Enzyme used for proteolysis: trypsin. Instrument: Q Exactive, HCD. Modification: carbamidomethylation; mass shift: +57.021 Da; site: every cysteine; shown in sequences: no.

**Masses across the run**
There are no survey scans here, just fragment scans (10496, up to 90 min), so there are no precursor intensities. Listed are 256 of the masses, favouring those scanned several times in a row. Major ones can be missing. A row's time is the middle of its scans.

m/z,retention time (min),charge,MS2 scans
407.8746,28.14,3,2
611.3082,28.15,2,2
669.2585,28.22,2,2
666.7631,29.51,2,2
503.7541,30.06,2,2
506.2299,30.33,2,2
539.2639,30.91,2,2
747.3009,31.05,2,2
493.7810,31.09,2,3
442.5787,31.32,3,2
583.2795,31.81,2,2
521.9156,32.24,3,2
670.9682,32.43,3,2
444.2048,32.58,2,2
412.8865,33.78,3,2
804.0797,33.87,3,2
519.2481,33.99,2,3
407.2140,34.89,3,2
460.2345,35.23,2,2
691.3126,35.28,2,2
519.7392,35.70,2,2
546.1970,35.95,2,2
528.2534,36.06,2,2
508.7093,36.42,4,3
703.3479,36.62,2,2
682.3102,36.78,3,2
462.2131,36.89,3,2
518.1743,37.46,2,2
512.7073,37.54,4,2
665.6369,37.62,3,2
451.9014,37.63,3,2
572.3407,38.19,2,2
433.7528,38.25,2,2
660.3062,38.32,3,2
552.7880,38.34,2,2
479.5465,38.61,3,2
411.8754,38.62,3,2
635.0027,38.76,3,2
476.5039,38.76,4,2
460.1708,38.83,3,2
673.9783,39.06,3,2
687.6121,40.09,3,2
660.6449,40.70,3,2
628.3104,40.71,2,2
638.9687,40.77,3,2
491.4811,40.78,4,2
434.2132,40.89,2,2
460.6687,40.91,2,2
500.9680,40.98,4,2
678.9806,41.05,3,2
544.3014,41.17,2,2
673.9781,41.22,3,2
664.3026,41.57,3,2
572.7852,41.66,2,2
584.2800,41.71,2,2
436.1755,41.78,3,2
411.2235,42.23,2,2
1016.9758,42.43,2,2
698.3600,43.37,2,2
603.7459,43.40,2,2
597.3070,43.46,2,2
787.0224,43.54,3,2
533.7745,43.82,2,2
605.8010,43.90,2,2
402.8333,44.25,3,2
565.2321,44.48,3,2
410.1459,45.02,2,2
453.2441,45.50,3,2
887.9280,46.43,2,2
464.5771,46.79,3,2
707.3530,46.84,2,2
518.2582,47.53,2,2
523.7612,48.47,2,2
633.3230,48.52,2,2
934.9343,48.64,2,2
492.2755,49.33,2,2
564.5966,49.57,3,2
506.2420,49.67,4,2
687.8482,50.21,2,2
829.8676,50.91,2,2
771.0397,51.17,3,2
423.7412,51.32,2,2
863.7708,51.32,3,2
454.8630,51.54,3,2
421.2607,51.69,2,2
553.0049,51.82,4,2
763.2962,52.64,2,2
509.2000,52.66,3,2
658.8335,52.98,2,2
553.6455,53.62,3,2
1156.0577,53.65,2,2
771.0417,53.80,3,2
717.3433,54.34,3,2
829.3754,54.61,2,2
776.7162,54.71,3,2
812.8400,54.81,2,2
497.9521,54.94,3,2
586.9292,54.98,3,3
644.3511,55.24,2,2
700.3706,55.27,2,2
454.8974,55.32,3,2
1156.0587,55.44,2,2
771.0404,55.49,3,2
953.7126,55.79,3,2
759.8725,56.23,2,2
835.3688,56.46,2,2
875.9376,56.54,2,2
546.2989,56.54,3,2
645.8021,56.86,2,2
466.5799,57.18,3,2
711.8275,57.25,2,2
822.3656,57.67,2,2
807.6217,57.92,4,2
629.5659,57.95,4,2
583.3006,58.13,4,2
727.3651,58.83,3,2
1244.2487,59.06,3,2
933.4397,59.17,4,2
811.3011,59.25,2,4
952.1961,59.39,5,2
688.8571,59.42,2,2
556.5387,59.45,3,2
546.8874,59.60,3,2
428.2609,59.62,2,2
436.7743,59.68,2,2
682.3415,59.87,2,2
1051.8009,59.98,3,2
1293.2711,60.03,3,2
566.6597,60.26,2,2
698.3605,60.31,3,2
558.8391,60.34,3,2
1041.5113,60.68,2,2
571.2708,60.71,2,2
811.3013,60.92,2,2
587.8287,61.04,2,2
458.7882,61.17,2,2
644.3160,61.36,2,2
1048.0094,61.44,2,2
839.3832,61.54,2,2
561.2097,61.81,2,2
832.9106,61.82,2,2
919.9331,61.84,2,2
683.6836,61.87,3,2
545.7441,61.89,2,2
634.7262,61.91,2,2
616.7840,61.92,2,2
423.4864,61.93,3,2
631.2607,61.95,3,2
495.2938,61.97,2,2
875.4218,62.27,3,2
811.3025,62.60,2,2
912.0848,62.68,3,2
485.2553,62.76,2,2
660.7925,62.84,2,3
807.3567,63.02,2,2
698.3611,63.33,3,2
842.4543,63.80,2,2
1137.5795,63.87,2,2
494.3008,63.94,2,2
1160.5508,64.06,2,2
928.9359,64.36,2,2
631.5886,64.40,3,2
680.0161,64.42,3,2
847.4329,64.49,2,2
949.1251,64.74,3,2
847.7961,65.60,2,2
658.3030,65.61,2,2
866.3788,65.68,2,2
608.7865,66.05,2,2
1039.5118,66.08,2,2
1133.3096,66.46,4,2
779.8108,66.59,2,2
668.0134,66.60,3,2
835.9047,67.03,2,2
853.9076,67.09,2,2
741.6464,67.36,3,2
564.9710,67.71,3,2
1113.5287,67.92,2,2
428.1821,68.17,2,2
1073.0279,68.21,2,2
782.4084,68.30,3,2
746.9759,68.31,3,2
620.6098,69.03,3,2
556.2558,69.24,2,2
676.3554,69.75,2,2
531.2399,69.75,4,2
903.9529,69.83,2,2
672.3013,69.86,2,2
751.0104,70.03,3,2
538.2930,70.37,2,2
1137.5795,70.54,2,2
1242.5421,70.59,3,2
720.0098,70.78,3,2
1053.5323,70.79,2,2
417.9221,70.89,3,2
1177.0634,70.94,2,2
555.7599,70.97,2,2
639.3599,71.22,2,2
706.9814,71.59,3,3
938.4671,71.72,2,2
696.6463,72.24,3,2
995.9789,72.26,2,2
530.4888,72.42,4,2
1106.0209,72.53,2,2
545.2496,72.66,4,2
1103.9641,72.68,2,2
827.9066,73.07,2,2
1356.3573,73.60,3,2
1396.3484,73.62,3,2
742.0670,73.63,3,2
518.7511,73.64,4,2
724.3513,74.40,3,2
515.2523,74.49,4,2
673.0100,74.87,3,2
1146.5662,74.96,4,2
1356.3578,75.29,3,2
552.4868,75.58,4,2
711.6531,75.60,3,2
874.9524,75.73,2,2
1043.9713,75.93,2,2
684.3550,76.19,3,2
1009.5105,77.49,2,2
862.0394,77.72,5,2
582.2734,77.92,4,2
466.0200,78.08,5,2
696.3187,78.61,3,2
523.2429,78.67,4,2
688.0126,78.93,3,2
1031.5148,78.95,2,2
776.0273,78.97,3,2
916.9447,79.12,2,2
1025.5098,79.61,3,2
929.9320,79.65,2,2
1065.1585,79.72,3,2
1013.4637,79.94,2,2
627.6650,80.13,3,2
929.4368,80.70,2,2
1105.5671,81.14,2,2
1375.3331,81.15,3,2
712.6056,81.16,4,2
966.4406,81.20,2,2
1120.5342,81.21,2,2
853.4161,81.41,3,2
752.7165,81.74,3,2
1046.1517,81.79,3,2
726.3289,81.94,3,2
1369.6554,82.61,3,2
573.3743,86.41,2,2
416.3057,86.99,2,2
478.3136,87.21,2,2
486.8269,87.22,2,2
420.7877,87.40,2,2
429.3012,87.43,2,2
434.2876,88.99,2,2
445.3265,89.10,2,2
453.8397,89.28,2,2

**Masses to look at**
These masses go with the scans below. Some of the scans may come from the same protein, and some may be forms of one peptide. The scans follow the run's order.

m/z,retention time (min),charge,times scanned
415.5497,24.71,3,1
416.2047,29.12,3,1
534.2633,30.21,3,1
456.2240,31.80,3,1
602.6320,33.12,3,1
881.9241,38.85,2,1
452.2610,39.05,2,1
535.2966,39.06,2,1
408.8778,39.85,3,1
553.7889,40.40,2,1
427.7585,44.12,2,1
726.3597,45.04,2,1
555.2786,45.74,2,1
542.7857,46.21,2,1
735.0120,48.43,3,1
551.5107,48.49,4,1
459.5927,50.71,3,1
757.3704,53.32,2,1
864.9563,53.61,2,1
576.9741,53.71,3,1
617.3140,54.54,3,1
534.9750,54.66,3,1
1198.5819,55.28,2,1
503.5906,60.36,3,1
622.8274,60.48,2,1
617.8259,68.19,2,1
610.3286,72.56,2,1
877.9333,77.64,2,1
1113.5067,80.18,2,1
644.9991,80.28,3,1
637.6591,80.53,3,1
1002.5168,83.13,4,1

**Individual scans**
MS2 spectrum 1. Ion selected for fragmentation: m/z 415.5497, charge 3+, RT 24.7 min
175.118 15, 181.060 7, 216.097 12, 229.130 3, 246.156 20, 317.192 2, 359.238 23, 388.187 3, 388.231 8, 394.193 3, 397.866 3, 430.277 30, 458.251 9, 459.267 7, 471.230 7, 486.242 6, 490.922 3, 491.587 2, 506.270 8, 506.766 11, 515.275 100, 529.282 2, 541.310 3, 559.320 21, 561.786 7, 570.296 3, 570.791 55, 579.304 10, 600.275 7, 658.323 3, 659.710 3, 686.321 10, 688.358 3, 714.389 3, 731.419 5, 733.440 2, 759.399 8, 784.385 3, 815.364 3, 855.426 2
What each peak is:
ion	m/z
y1	175.12
b2	216.10
y2-NH3	229.13
y2	246.16
y3	359.24
y4	430.28
y8++	458.25
internal NRAE	471.23
b4	486.24
y9-H2O++	506.27
y9-NH3++	506.77
y9++	515.28
y5-H2O	541.31
y5	559.32
y10-H2O++	570.30
y10-NH3++	570.79
y10++	579.30
a6	658.32
b6	686.32
y6	688.36
y7	759.40
b7	815.36
Best candidate: SQNRAEEAIAR (99%)

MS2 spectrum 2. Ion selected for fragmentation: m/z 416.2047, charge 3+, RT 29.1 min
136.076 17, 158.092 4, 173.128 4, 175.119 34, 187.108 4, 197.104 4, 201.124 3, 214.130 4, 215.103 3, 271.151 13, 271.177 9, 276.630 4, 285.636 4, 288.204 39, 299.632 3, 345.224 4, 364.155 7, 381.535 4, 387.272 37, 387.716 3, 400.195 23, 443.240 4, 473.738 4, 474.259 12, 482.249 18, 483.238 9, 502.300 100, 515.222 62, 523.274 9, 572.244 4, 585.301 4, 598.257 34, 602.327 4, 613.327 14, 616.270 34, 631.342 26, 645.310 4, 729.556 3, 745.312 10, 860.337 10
What each peak is:
ion	m/z
y1-NH3	158.09
y1	175.12
internal DV-CO	187.11
b2-NH3	197.10
b2	214.13
internal DV	215.10
y2-NH3	271.18
y2	288.20
b6-H2O++	299.63
b7-H2O++	364.16
y3	387.27
b4	400.20
y4	502.30
b5	515.22
b6-H2O	598.26
y5-H2O	613.33
b6	616.27
y5	631.34
b7	745.31
b8	860.34
Best candidate: GRADDTEDVIR (99%)

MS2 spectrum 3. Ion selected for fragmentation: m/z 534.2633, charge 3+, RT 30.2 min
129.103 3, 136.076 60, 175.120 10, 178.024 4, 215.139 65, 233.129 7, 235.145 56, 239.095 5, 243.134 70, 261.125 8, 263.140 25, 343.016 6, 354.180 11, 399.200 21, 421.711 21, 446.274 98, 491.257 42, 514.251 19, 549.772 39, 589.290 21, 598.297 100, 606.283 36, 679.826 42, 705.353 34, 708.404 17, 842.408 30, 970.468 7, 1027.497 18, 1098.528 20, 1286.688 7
What each peak is:
ion	m/z
immonium Y	136.08
y1	175.12
a2	215.14
internal YP-CO	233.13
b2	243.13
internal YP	261.13
internal PAGQ	354.18
y11+++	399.20
y7++	421.71
y4	491.26
y9++	514.25
y10++	549.77
y11-H2O++	589.29
y11++	598.30
y5	606.28
y12++	679.83
y6	705.35
y7	842.41
y8	970.47
y9	1027.50
y10	1098.53
Best candidate: IEYPAGQHVDSTQR (99%)

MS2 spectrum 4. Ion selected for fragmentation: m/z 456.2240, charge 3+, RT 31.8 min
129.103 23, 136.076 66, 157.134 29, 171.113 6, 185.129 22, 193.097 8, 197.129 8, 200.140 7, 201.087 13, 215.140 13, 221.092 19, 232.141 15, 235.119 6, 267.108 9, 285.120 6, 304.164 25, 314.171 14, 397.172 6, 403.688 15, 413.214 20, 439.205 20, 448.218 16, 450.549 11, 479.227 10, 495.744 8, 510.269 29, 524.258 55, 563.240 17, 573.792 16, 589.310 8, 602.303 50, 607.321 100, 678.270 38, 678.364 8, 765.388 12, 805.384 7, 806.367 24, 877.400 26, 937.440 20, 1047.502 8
What each peak is:
ion	m/z
immonium Y	136.08
internal GL	171.11
a2	193.10
internal AK	200.14
b2	221.09
y2	232.14
y7++	403.69
y8++	439.21
y4	448.22
p-NH3+++	450.55
y9++	495.74
y10++	524.26
y5	563.24
y11++	573.79
y12++	602.30
y6	678.27
y7	806.37
y8	877.40
y10	1047.50
Best candidate: YGVGLAKDDSEGR (99%)
Probably co-isolated: LAELGDSAPPHEK (3+), giving b2 185.13, b3 314.17, y3 413.21, y4 510.27, y5 607.32, y7 765.39, y9 937.44

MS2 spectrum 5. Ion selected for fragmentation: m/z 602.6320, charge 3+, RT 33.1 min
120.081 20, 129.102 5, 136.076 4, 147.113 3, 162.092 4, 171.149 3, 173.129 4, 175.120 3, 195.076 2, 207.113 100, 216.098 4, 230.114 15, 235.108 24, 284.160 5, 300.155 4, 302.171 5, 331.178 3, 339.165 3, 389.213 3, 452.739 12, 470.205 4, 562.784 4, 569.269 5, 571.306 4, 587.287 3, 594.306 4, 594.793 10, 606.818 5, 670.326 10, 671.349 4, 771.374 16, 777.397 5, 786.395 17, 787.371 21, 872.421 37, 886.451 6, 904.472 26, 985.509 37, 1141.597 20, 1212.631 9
What each peak is:
ion	m/z
immonium F	120.08
y1-H2O	129.10
y1	147.11
a2	207.11
internal SQ	216.10
b2	235.11
y4	389.21
y12-NH3++	562.78
y12++	571.31
y13++	606.82
y7	670.33
y8	771.37
y17++	786.40
y9	872.42
y10	985.51
y12	1141.60
y13	1212.63
Best candidate: SFSGSQAGVITTGSHGNAK (99%)

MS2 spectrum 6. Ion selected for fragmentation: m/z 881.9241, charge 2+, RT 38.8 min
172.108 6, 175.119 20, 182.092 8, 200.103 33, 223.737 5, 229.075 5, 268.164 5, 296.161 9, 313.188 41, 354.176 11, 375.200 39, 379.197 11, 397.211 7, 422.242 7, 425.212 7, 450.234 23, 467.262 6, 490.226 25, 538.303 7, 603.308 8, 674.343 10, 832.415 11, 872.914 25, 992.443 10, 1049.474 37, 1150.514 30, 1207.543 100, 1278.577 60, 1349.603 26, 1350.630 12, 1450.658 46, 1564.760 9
What each peak is:
ion	m/z
a2	172.11
y1	175.12
b2-H2O	182.09
b2	200.10
b3-NH3	296.16
b3	313.19
y3	375.20
b4-NH3	397.21
b5-H2O	467.26
y4	490.23
b6-H2O	538.30
y5	603.31
y6	674.34
y8	832.42
p-H2O++	872.91
y9	992.44
y10	1049.47
y11	1150.51
y12	1207.54
y13	1278.58
y14	1349.60
y15	1450.66
Best candidate: QAITAAGTGCSAAIDAER (99%)

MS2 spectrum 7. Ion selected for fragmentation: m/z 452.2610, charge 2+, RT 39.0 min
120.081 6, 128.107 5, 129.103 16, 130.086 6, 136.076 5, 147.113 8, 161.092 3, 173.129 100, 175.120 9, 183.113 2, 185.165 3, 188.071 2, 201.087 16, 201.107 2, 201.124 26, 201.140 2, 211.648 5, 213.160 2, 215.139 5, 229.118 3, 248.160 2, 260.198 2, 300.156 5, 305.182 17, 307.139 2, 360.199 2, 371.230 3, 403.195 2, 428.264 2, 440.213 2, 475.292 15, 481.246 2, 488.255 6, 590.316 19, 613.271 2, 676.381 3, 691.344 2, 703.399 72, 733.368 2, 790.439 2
What each peak is:
ion	m/z
y1-H2O	129.10
y1-NH3	130.09
y1	147.11
a2	173.13
b2-H2O	183.11
internal VL-CO	185.17
b2	201.12
internal VL	213.16
internal LD	229.12
internal LDA	300.16
y3	305.18
y5	475.29
y6	590.32
y7	703.40
Best candidate: TVLDAVSAK (99%)

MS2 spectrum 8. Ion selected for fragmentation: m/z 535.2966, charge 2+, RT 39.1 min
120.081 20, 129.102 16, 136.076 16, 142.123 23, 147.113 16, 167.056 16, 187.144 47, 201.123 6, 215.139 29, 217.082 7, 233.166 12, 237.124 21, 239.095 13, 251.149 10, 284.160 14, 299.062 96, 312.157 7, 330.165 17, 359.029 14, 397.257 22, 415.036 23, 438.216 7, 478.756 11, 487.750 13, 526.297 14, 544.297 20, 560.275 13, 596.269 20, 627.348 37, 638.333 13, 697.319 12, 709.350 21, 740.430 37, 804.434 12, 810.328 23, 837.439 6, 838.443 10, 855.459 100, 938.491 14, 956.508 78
What each peak is:
ion	m/z
y1-H2O	129.10
y1	147.11
a2	187.14
b2	215.14
internal TD	217.08
internal HL	251.15
b3-H2O	312.16
b3	330.17
y3	397.26
y8++	478.76
y4	526.30
b5	544.30
y5	627.35
y6	740.43
y7-H2O	837.44
y7	855.46
y8-H2O	938.49
y8	956.51
Best candidate: ITDLTEHLK (99%)

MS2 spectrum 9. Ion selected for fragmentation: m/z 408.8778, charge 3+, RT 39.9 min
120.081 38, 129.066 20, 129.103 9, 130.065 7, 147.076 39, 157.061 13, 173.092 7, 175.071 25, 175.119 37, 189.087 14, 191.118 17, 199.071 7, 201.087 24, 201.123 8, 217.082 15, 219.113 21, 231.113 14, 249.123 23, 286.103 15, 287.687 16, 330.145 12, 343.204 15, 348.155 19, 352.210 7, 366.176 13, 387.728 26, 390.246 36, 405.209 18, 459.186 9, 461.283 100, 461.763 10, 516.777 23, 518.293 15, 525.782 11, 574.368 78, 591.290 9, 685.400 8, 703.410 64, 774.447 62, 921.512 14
What each peak is:
ion	m/z
immonium F	120.08
a2	147.08
b2-H2O	157.06
internal AE-CO	173.09
b2	175.07
y1	175.12
internal SE-CO	189.09
internal FA-CO	191.12
internal SE-H2O	199.07
internal AE	201.09
internal SE	217.08
internal FA	219.11
b3-H2O	286.10
y5++	287.69
internal EFA-H2O	330.15
y6-H2O++	343.20
internal EFA	348.16
y6++	352.21
y7++	387.73
y3	390.25
y4	461.28
y9-H2O++	516.78
y9++	525.78
y5	574.37
y6-H2O	685.40
y6	703.41
y7	774.45
y8	921.51
Best candidate: SSEFAEIASKR (99%)

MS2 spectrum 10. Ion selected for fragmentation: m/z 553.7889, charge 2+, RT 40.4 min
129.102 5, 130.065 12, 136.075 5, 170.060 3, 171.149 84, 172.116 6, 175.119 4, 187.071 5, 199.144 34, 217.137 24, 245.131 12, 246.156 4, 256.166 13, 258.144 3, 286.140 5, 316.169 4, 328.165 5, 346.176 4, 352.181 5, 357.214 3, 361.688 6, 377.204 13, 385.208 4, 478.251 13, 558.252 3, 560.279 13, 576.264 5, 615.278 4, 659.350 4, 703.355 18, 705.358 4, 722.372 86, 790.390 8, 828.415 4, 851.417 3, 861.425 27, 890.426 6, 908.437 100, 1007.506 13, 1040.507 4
What each peak is:
ion	m/z
y1-H2O	129.10
a2	171.15
internal GE	187.07
b2	199.14
b3	256.17
y2-H2O	258.14
internal VGE	286.14
internal PFT-H2O	328.17
internal PFT	346.18
a4	357.21
y6++	361.69
y3	377.20
b4	385.21
y4	478.25
internal PFTTE	576.26
y6	722.37
y7	851.42
y8-H2O	890.43
y8	908.44
y9	1007.51
Best candidate: VVGEPFTTEK (99%)

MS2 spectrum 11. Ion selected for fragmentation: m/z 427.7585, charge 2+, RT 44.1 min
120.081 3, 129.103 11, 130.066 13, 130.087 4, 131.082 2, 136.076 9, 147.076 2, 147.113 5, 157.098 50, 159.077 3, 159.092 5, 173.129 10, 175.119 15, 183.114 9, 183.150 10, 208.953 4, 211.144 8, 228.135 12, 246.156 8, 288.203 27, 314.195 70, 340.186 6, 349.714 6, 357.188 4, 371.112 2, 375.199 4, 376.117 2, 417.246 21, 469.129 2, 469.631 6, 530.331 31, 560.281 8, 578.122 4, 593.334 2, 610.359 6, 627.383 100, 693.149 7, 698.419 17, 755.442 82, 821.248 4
What each peak is:
ion	m/z
a2	129.10
b2	157.10
y1	175.12
internal PL-CO	183.15
internal PL	211.14
b3	228.14
y2	288.20
y5++	314.20
internal PLE	340.19
y6++	349.71
y3	417.25
y4	530.33
y5-NH3	610.36
y5	627.38
y6	698.42
y7	755.44
Best candidate: VGAPLELR (99%)

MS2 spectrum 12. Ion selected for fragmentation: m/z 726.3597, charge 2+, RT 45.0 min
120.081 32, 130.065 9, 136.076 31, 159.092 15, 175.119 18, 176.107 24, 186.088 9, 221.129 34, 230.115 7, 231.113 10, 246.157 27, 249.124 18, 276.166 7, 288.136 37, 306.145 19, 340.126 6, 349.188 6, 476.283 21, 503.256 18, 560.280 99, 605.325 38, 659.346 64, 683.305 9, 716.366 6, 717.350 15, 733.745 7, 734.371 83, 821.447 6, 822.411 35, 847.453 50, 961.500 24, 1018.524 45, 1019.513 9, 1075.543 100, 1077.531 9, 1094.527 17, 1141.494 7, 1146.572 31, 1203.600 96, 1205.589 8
What each peak is:
ion	m/z
immonium F	120.08
y1	175.12
internal GAG	186.09
a2	221.13
internal TGA	230.12
b2-H2O	231.11
b2	249.12
y2	276.17
b3-H2O	288.14
b3	306.15
y4	476.28
y5	605.33
y6-H2O	716.37
p-H2O++	717.35
y6	734.37
y7	847.45
y8	961.50
y9	1018.52
y10	1075.54
y11	1146.57
y12	1203.60
Best candidate: FTGAGGNLEETVTR (99%)

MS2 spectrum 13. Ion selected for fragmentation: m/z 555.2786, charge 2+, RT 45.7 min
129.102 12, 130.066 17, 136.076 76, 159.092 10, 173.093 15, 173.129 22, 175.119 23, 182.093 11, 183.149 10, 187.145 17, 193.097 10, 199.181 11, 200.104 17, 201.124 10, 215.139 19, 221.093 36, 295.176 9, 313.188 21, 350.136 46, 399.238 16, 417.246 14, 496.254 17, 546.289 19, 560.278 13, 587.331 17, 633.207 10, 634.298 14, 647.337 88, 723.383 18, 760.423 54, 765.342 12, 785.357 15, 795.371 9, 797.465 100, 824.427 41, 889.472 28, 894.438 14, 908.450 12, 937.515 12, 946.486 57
What each peak is:
ion	m/z
immonium Y	136.08
y1	175.12
internal IT-CO	187.15
a2	193.10
internal IT	215.14
b2	221.09
b3	350.14
y3-H2O	399.24
y3	417.25
y4	546.29
y5	647.34
y6	760.42
y7	889.47
y8	946.49
Best candidate: YGEITELER (99%)

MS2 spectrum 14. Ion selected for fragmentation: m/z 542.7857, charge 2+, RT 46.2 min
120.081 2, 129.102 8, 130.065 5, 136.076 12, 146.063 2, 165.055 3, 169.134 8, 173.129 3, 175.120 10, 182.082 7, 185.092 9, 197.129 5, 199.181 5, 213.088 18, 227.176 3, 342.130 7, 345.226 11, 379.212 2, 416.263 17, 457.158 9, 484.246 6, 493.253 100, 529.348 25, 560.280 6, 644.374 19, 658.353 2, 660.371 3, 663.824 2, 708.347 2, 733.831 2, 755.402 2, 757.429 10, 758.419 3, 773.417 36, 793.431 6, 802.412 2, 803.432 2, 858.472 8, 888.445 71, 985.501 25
What each peak is:
ion	m/z
a2	169.13
y1	175.12
internal PD-CO	185.09
b2	197.13
internal PD	213.09
internal PDE	342.13
y3	345.23
y4	416.26
internal PDED	457.16
y9-H2O++	484.25
y9++	493.25
y5	529.35
y6	644.37
y7-H2O	755.40
y7	773.42
y8	888.45
y9	985.50
Best candidate: VPDEDLAGLR (99%)

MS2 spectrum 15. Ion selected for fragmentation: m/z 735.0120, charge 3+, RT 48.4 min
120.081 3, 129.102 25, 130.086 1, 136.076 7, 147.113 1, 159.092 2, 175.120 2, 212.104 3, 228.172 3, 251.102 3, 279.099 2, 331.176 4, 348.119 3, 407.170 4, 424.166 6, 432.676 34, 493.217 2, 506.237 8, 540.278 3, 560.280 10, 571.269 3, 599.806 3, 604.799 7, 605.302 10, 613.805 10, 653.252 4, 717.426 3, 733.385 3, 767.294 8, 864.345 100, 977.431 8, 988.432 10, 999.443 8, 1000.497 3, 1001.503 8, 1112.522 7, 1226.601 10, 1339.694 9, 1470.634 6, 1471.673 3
What each peak is:
ion	m/z
immonium F	120.08
y1	175.12
internal PN	212.10
b2	228.17
internal PGDH	407.17
y7-NH3++	424.17
y7++	432.68
y4	493.22
internal PGDHV	506.24
b10++	540.28
b11-H2O++	604.80
internal PGDHVV	605.30
b11++	613.81
y5	653.25
y6	767.29
y7	864.35
y8	977.43
y17++	988.43
b11	1226.60
b12	1339.69
y12	1470.63
Best candidate: VKPGDHVVCSFIPNCGTCR (99%)

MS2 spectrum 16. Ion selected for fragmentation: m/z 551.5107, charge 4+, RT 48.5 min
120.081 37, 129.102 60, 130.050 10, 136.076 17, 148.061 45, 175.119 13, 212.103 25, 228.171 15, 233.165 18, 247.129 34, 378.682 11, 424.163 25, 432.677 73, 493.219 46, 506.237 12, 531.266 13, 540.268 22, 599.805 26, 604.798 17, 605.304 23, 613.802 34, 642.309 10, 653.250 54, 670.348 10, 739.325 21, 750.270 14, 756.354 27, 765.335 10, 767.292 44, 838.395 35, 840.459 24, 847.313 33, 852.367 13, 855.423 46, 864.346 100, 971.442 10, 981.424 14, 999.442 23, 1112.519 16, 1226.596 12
Same neutral mass as scan 15, at another charge and at about the same time. Shared peaks include scan 15's b11, b11++, y1, y4, y5, y6, y7 and y7++.
What each peak is:
ion	m/z
immonium F	120.08
y1	175.12
internal PN	212.10
b2	228.17
y7-NH3++	424.16
y7++	432.68
y4	493.22
internal PGDHV	506.24
b10-H2O++	531.27
b10++	540.27
b11-H2O++	604.80
internal PGDHVV	605.30
b11++	613.80
y5	653.25
b12++	670.35
y6-NH3	750.27
y6	767.29
y7-NH3	847.31
y7	864.35
b11	1226.60
Best candidate: VKPGDHVVCSFIPNCGTCR (90%)

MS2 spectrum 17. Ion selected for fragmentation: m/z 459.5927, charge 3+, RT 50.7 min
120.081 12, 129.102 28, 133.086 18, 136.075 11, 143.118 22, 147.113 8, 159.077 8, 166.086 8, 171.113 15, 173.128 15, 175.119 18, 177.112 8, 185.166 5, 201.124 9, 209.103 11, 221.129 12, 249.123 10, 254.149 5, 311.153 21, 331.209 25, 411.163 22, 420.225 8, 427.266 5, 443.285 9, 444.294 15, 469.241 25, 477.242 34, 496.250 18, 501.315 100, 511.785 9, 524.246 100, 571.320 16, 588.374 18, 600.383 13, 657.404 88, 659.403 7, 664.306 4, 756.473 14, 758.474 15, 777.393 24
What each peak is:
ion	m/z
internal GL-CO	143.12
internal GL	171.11
y1	175.12
b2	209.10
internal PVG	254.15
b6++	311.15
y3	331.21
b4	411.16
y9++	427.27
y4	444.29
a5	496.25
y5	501.32
b5	524.25
y6	600.38
y7	657.40
y8	756.47
b8	777.39
Best candidate: AHSDIPVGVGLGVR (99%)

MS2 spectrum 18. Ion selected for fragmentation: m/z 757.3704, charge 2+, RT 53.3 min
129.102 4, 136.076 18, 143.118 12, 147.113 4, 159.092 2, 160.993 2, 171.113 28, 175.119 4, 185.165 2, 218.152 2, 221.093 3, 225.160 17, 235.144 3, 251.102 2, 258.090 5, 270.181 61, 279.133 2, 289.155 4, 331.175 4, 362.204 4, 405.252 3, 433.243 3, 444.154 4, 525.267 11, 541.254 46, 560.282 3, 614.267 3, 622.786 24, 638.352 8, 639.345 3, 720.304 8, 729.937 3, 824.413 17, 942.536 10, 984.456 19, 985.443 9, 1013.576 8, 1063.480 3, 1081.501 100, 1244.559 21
What each peak is:
ion	m/z
y1-H2O	129.10
immonium Y	136.08
a2	143.12
y1	147.11
b2	171.11
internal YG	221.09
internal PC	258.09
b3	270.18
y4	362.20
a4	405.25
b4	433.24
internal PCGE	444.15
y5	525.27
y10++	541.25
y11-NH3++	614.27
y11++	622.79
y6	638.35
internal PCGEIY	720.30
y8	824.41
y9	984.46
y10-H2O	1063.48
y10	1081.50
y11	1244.56
Best candidate: GLVYPCGEIYGGTK (99%)

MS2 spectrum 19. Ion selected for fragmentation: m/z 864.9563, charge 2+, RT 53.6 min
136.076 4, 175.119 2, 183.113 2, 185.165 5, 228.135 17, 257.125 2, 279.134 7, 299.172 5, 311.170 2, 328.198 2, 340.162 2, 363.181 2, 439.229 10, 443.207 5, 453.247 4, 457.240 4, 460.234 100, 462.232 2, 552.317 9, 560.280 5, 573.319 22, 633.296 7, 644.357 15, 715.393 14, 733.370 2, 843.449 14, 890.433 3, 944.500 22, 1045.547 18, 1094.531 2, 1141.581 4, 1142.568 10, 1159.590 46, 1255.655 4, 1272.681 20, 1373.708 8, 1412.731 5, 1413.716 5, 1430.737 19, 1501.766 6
What each peak is:
ion	m/z
y1	175.12
b3	228.14
b4	299.17
y3	363.18
b6-H2O	439.23
y4-NH3	443.21
b6	457.24
y4	460.23
b7-H2O	552.32
y5	573.32
y6	644.36
y7	715.39
y8	843.45
y9	944.50
y10	1045.55
y11-H2O	1141.58
y11-NH3	1142.57
y11	1159.59
y12-NH3	1255.66
y12	1272.68
y14-H2O	1412.73
y14-NH3	1413.72
y14	1430.74
Best candidate: GAVAGTLNTTQAALPGMR (99%)

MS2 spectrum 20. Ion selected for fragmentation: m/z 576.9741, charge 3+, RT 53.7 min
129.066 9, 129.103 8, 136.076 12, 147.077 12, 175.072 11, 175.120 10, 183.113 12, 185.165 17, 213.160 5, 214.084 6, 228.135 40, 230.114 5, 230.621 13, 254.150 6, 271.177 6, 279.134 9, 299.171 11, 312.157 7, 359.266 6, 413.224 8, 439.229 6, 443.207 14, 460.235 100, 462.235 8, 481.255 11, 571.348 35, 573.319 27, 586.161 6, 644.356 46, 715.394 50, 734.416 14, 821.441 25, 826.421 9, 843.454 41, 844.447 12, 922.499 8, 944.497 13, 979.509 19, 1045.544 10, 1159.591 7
Same neutral mass as scan 19, at another charge and at about the same time. The peaks in common include that scan's y4, y5, y6, y7, y8, y9, y10 and y11.
What each peak is:
ion	m/z
b2	129.07
y1	175.12
b3	228.14
internal TQ	230.11
y4++	230.62
a4	271.18
b4	299.17
b6-H2O	439.23
y4-NH3	443.21
y4	460.24
y5	573.32
y6	644.36
y7	715.39
y8-NH3	826.42
y8	843.45
y9	944.50
y10	1045.54
y11	1159.59
Best candidate: GAVAGTLNTTQAALPGMR (99%)
Probably co-isolated: SSGTSYPDVLK (2+), giving b2 175.07, y3 359.27, y5 571.35, y7 821.44, y9 979.51

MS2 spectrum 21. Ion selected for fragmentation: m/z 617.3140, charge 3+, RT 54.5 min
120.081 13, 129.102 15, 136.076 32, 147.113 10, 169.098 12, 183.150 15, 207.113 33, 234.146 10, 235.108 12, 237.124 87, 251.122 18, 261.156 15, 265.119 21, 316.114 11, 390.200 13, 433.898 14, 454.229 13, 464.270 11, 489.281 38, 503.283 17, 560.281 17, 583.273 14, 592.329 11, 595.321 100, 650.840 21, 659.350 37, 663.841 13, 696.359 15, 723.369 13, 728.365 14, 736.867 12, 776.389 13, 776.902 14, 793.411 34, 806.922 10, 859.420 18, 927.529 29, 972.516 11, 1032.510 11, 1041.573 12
What each peak is:
ion	m/z
y1-H2O	129.10
immonium Y	136.08
y1	147.11
y2	234.15
a2	237.12
b2	265.12
y4	454.23
y5	583.27
y6	696.36
y12++	736.87
y13++	793.41
y7	859.42
Best candidate: TYIEQDKLYLEGYSK (99%)

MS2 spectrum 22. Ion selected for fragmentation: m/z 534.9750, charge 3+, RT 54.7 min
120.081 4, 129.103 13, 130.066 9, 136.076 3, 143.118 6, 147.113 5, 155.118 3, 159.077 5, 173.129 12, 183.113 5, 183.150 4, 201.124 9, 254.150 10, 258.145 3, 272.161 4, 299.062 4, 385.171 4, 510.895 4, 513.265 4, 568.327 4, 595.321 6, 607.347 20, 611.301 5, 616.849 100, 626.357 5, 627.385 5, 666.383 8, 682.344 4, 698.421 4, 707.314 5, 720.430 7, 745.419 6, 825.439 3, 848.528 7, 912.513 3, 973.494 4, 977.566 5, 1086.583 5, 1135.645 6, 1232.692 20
What each peak is:
ion	m/z
y1-H2O	129.10
immonium Y	136.08
y1	147.11
internal SA	159.08
a2	173.13
b2-H2O	183.11
b2	201.12
b3-H2O	254.15
internal EK	258.15
b3	272.16
internal PGTE	385.17
internal PGTEK	513.27
y10++	568.33
y5	607.35
y11++	616.85
b7	626.36
y12++	666.38
y6	720.43
y14++	745.42
y7	848.53
y8	977.57
y10	1135.65
y11	1232.69
Best candidate: LSAVPGTEKLPYSLK (99%)

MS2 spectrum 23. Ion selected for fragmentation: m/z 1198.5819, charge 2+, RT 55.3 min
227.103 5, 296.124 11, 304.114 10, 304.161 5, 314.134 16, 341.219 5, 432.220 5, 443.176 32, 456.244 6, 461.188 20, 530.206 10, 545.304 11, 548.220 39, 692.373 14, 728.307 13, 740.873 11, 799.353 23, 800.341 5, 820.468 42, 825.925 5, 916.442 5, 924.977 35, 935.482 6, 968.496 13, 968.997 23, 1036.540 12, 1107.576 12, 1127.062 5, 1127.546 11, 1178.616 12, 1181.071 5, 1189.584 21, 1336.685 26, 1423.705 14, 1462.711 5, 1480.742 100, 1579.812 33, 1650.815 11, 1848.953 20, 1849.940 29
What each peak is:
ion	m/z
b2-H2O	227.10
internal SES	304.11
y2	304.16
b3-H2O	314.13
y3	432.22
b4-H2O	443.18
b4	461.19
b5-H2O	530.21
y4	545.30
b5	548.22
y5	692.37
b7-H2O	728.31
y14++	740.87
b8-H2O	799.35
y6	820.47
y16++	825.93
y18++	924.98
y19++	968.50
y19++ M+1	969.00
y8	1036.54
y9	1107.58
y22++	1127.06
y10	1178.62
p-H2O++	1189.58
y12	1336.69
y13	1423.71
y14	1480.74
y15	1579.81
y18	1848.95
Best candidate: [Acetyl]-TTSESPTAVGSGTAATDKFLQER (99%)

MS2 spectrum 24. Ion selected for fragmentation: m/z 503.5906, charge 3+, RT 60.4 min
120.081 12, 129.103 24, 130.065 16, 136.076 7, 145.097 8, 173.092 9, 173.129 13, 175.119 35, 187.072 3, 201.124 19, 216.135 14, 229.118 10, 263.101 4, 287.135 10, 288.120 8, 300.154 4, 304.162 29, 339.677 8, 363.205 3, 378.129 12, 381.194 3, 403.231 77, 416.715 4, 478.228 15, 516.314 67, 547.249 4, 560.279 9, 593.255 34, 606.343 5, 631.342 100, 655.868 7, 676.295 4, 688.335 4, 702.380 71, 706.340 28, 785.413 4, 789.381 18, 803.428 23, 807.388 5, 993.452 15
What each peak is:
ion	m/z
immonium F	120.08
internal TA-CO	145.10
internal TA	173.09
y1	175.12
internal AD	187.07
internal DL-CO	201.12
b2	216.14
internal DL	229.12
internal FD	263.10
y2-NH3	287.14
internal TAD	288.12
internal ADL	300.15
y2	304.16
b3	363.21
internal FDD	378.13
y3	403.23
b4	478.23
y4	516.31
b5	593.26
y5	631.34
b6-H2O	688.34
y6	702.38
b6	706.34
y7-H2O	785.41
b7-H2O	789.38
y7	803.43
b7	807.39
b9	993.45
Best candidate: SKFDDLTADLVER (99%)

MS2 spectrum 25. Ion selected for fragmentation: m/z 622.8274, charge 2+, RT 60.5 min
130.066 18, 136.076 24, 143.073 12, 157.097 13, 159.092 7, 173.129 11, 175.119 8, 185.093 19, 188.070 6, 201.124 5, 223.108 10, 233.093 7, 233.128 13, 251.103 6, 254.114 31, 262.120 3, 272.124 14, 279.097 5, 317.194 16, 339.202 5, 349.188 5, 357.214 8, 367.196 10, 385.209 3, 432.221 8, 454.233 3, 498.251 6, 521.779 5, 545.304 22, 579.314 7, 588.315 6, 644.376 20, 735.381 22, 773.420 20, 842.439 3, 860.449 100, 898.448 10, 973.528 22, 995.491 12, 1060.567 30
What each peak is:
ion	m/z
a2	157.10
internal SI-CO	173.13
y1	175.12
b2	185.09
internal SI	201.12
b3-H2O	254.11
b3	272.12
y3	317.19
a4	357.21
b4-H2O	367.20
b4	385.21
y4	432.22
b5-H2O	454.23
y10-H2O++	521.78
y5	545.30
y11++	579.31
y6	644.38
y7	773.42
y8-H2O	842.44
y8	860.45
y9	973.53
y10	1060.57
Best candidate: SPSISEVIDAAR (99%)

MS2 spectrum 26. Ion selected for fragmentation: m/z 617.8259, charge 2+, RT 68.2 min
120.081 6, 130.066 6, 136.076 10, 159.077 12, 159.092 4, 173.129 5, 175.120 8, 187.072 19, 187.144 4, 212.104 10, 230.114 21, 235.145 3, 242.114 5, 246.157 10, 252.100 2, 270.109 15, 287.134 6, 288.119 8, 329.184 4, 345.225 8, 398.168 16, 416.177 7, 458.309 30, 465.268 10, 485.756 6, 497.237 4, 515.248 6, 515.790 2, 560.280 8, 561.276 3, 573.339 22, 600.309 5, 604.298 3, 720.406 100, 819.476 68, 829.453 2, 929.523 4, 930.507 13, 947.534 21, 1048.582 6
What each peak is:
ion	m/z
immonium F	120.08
a2	159.08
y1	175.12
b2	187.07
internal TQ-H2O	212.10
internal TQ	230.11
y2	246.16
b3-H2O	270.11
b3	288.12
internal TQV	329.18
y3	345.23
b4-H2O	398.17
b4	416.18
y4	458.31
y8-H2O++	465.27
b5-H2O	497.24
b5	515.25
y9-H2O++	515.79
y5	573.34
y6	720.41
y7	819.48
y8-H2O	929.52
y8-NH3	930.51
y8	947.53
y9	1048.58
Best candidate: DATQVFDLVAR (99%)

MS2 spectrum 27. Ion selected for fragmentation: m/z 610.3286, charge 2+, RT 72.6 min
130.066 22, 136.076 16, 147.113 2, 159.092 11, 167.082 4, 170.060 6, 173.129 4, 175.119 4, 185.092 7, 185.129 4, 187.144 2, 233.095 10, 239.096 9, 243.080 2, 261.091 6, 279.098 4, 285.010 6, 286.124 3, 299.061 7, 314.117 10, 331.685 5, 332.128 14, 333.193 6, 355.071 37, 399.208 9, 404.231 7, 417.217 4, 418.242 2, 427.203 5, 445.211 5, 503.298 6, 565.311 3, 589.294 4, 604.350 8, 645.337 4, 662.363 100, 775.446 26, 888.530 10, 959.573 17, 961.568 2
What each peak is:
ion	m/z
y1	175.12
internal AL	185.13
a2	233.10
b2-H2O	243.08
b2	261.09
b3-H2O	314.12
y6++	331.69
b3	332.13
a4	417.22
y4	418.24
b4-H2O	427.20
b4	445.21
y5	565.31
y6-NH3	645.34
y6	662.36
y7	775.45
y8	888.53
y9	959.57
Best candidate: EMALLPFTAAR (99%)

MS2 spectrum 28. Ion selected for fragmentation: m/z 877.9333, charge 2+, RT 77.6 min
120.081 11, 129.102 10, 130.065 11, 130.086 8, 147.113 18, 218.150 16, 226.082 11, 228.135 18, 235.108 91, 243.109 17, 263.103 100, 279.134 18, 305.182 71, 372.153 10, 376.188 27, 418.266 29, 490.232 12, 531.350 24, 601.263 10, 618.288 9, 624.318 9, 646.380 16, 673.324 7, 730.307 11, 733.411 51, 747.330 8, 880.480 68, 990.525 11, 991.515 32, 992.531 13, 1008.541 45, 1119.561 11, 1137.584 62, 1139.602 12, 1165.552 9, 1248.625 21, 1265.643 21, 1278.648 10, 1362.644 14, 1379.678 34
What each peak is:
ion	m/z
immonium F	120.08
y1-H2O	129.10
y1-NH3	130.09
y1	147.11
y2	218.15
internal LN	228.14
a2	235.11
internal NQ	243.11
b2	263.10
y3	305.18
internal NQE	372.15
b3	376.19
y4	418.27
b4	490.23
y5	531.35
b5-NH3	601.26
b5	618.29
y11-H2O++	624.32
y6	646.38
b6-NH3	730.31
y7	733.41
b6	747.33
y8	880.48
y9-H2O	990.53
y9-NH3	991.52
y9	1008.54
y10-H2O	1119.56
y10	1137.58
y11-NH3	1248.63
y11	1265.64
y12-NH3	1362.64
y12	1379.68
Best candidate: DFLNQEQFSDLLSAK (99%)

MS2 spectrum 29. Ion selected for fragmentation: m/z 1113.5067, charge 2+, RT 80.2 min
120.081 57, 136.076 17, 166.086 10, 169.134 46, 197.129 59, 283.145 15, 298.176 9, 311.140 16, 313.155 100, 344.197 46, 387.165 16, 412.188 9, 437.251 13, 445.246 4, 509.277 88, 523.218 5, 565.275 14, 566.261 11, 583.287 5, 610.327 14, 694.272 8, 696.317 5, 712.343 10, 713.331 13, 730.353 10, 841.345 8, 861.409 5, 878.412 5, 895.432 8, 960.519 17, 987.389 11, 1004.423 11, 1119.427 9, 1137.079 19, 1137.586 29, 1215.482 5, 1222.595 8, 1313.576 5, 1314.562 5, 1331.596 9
What each peak is:
ion	m/z
immonium F	120.08
immonium Y	136.08
y1	166.09
internal PV-CO	169.13
internal PV	197.13
a2	283.15
internal TPV	298.18
b2	311.14
y2	313.16
internal PVF	344.20
internal GNNT	387.17
b3	412.19
internal TPVF	445.25
y4	509.28
b4-H2O	523.22
y5	610.33
b7	841.35
y8-NH3	878.41
y8	895.43
b8-NH3	987.39
b9	1119.43
b10-NH3	1215.48
b11-H2O	1313.58
b11-NH3	1314.56
b11	1331.60
Best candidate: FYTEEGNYDLVGNNTPVFF (99%)

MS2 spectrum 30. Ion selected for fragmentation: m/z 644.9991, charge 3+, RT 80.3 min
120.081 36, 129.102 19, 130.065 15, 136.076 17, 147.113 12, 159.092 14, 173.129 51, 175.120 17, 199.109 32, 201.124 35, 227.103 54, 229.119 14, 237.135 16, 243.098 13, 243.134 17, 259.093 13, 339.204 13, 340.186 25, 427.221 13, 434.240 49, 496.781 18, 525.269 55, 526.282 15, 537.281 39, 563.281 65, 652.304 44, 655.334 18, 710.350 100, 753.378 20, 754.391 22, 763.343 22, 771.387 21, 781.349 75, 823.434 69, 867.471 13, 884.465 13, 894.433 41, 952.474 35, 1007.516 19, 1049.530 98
What each peak is:
ion	m/z
immonium F	120.08
y1	175.12
internal PE-CO	199.11
internal PE	227.10
internal IE	243.13
internal EE	259.09
internal EIP	340.19
y4	434.24
y9++	525.27
y5	563.28
y6	710.35
b7-H2O	753.38
b7	771.39
y7	823.43
y8	952.47
y9	1049.53
Best candidate: VAQTIEEIPELFESATR (99%)

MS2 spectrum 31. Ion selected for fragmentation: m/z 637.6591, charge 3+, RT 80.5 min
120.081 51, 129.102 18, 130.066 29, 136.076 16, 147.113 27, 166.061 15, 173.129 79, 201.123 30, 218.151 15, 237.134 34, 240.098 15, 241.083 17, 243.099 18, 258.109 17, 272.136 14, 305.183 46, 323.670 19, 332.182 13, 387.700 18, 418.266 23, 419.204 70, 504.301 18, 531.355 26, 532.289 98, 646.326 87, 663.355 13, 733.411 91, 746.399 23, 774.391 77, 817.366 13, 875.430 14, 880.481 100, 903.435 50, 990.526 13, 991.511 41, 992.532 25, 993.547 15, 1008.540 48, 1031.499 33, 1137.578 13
Compared with scan 28, this peptide measures about 156.10 Da heavier. Recurring here: that scan's y2, y3, y4, y5, y7, y8, y9 and y10. Shifted by that mass: that scan's b2 to 419.20 (b3 here), b3 to 532.29 (b4 here), b5 to 774.39 (b6 here), b6 to 903.44 (b7 here).
What each peak is:
ion	m/z
immonium F	120.08
y1-H2O	129.10
y1	147.11
y2-NH3	201.12
y2	218.15
internal QE-H2O	240.10
internal QE	258.11
b2	272.14
y3	305.18
b5++	323.67
b6++	387.70
y4	418.27
b3	419.20
y5	531.36
b4	532.29
y7	733.41
a6	746.40
b6	774.39
y8	880.48
b7	903.44
y9-H2O	990.53
y9-NH3	991.51
y9	1008.54
b8	1031.50
y10	1137.58
Best candidate: RDFLNQEQFSDLLSAK (99%)

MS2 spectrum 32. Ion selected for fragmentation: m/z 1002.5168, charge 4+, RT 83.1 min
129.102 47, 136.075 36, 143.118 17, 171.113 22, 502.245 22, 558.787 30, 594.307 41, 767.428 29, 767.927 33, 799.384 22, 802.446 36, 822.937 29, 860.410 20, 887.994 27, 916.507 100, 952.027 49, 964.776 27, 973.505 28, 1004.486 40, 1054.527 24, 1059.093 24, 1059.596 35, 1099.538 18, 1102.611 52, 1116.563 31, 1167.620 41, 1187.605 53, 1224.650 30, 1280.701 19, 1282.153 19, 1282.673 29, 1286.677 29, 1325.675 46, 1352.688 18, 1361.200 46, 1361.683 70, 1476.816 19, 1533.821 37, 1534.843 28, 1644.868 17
What each peak is:
ion	m/z
y1-H2O	129.10
immonium Y	136.08
internal GI-CO	143.12
internal GI	171.11
b9++	502.25
b10++	558.79
b11++	594.31
y13++	767.43
y13++ M+1	767.93
b7	799.38
y6	802.45
y14-NH3++	822.94
y15++	887.99
y16++	916.51
y17++	952.03
y8	1054.53
y19++	1059.09
y19++ M+1	1059.60
b10-NH3	1099.54
y20++	1102.61
b10	1116.56
y9	1167.62
b11	1187.61
y22++	1224.65
y10	1280.70
y23++	1282.15
b12	1286.68
y24++	1325.68
y25-NH3++	1352.69
y25++	1361.20
y12	1476.82
y13	1533.82
y14-NH3	1644.87
Best candidate: [Acetyl]-TKPTTNNFGIAVASDDESLTAGIQGPVLLHDHYLIEK (90%); or TK[Acetyl]PTTNNFGIAVASDDESLTAGIQGPVLLHDHYLIEK (10%)

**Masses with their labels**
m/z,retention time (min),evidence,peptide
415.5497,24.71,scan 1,SQNRAEEAIAR
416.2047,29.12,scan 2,GRADDTEDVIR
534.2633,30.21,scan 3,IEYPAGQHVDSTQR
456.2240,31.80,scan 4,YGVGLAKDDSEGR
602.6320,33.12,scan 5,SFSGSQAGVITTGSHGNAK
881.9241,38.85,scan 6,QAITAAGTGCSAAIDAER
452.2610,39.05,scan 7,TVLDAVSAK
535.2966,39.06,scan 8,ITDLTEHLK
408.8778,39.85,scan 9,SSEFAEIASKR
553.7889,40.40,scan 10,VVGEPFTTEK
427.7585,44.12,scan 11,VGAPLELR
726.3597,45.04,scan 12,FTGAGGNLEETVTR
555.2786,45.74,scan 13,YGEITELER
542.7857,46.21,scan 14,VPDEDLAGLR
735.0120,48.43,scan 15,VKPGDHVVCSFIPNCGTCR
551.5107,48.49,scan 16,VKPGDHVVCSFIPNCGTCR
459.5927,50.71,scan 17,AHSDIPVGVGLGVR
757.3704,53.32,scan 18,GLVYPCGEIYGGTK
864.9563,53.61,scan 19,GAVAGTLNTTQAALPGMR
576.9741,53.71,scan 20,GAVAGTLNTTQAALPGMR
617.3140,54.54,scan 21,TYIEQDKLYLEGYSK
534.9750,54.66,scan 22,LSAVPGTEKLPYSLK
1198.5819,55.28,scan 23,[Acetyl]-TTSESPTAVGSGTAATDKFLQER
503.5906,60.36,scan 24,SKFDDLTADLVER
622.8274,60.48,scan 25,SPSISEVIDAAR
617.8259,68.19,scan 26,DATQVFDLVAR
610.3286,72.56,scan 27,EMALLPFTAAR
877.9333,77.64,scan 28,DFLNQEQFSDLLSAK
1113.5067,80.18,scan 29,FYTEEGNYDLVGNNTPVFF
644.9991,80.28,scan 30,VAQTIEEIPELFESATR
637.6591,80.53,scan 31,RDFLNQEQFSDLLSAK
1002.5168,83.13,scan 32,[Acetyl]-TKPTTNNFGIAVASDDESLTAGIQGPVLLHDHYLIEK (site uncertain)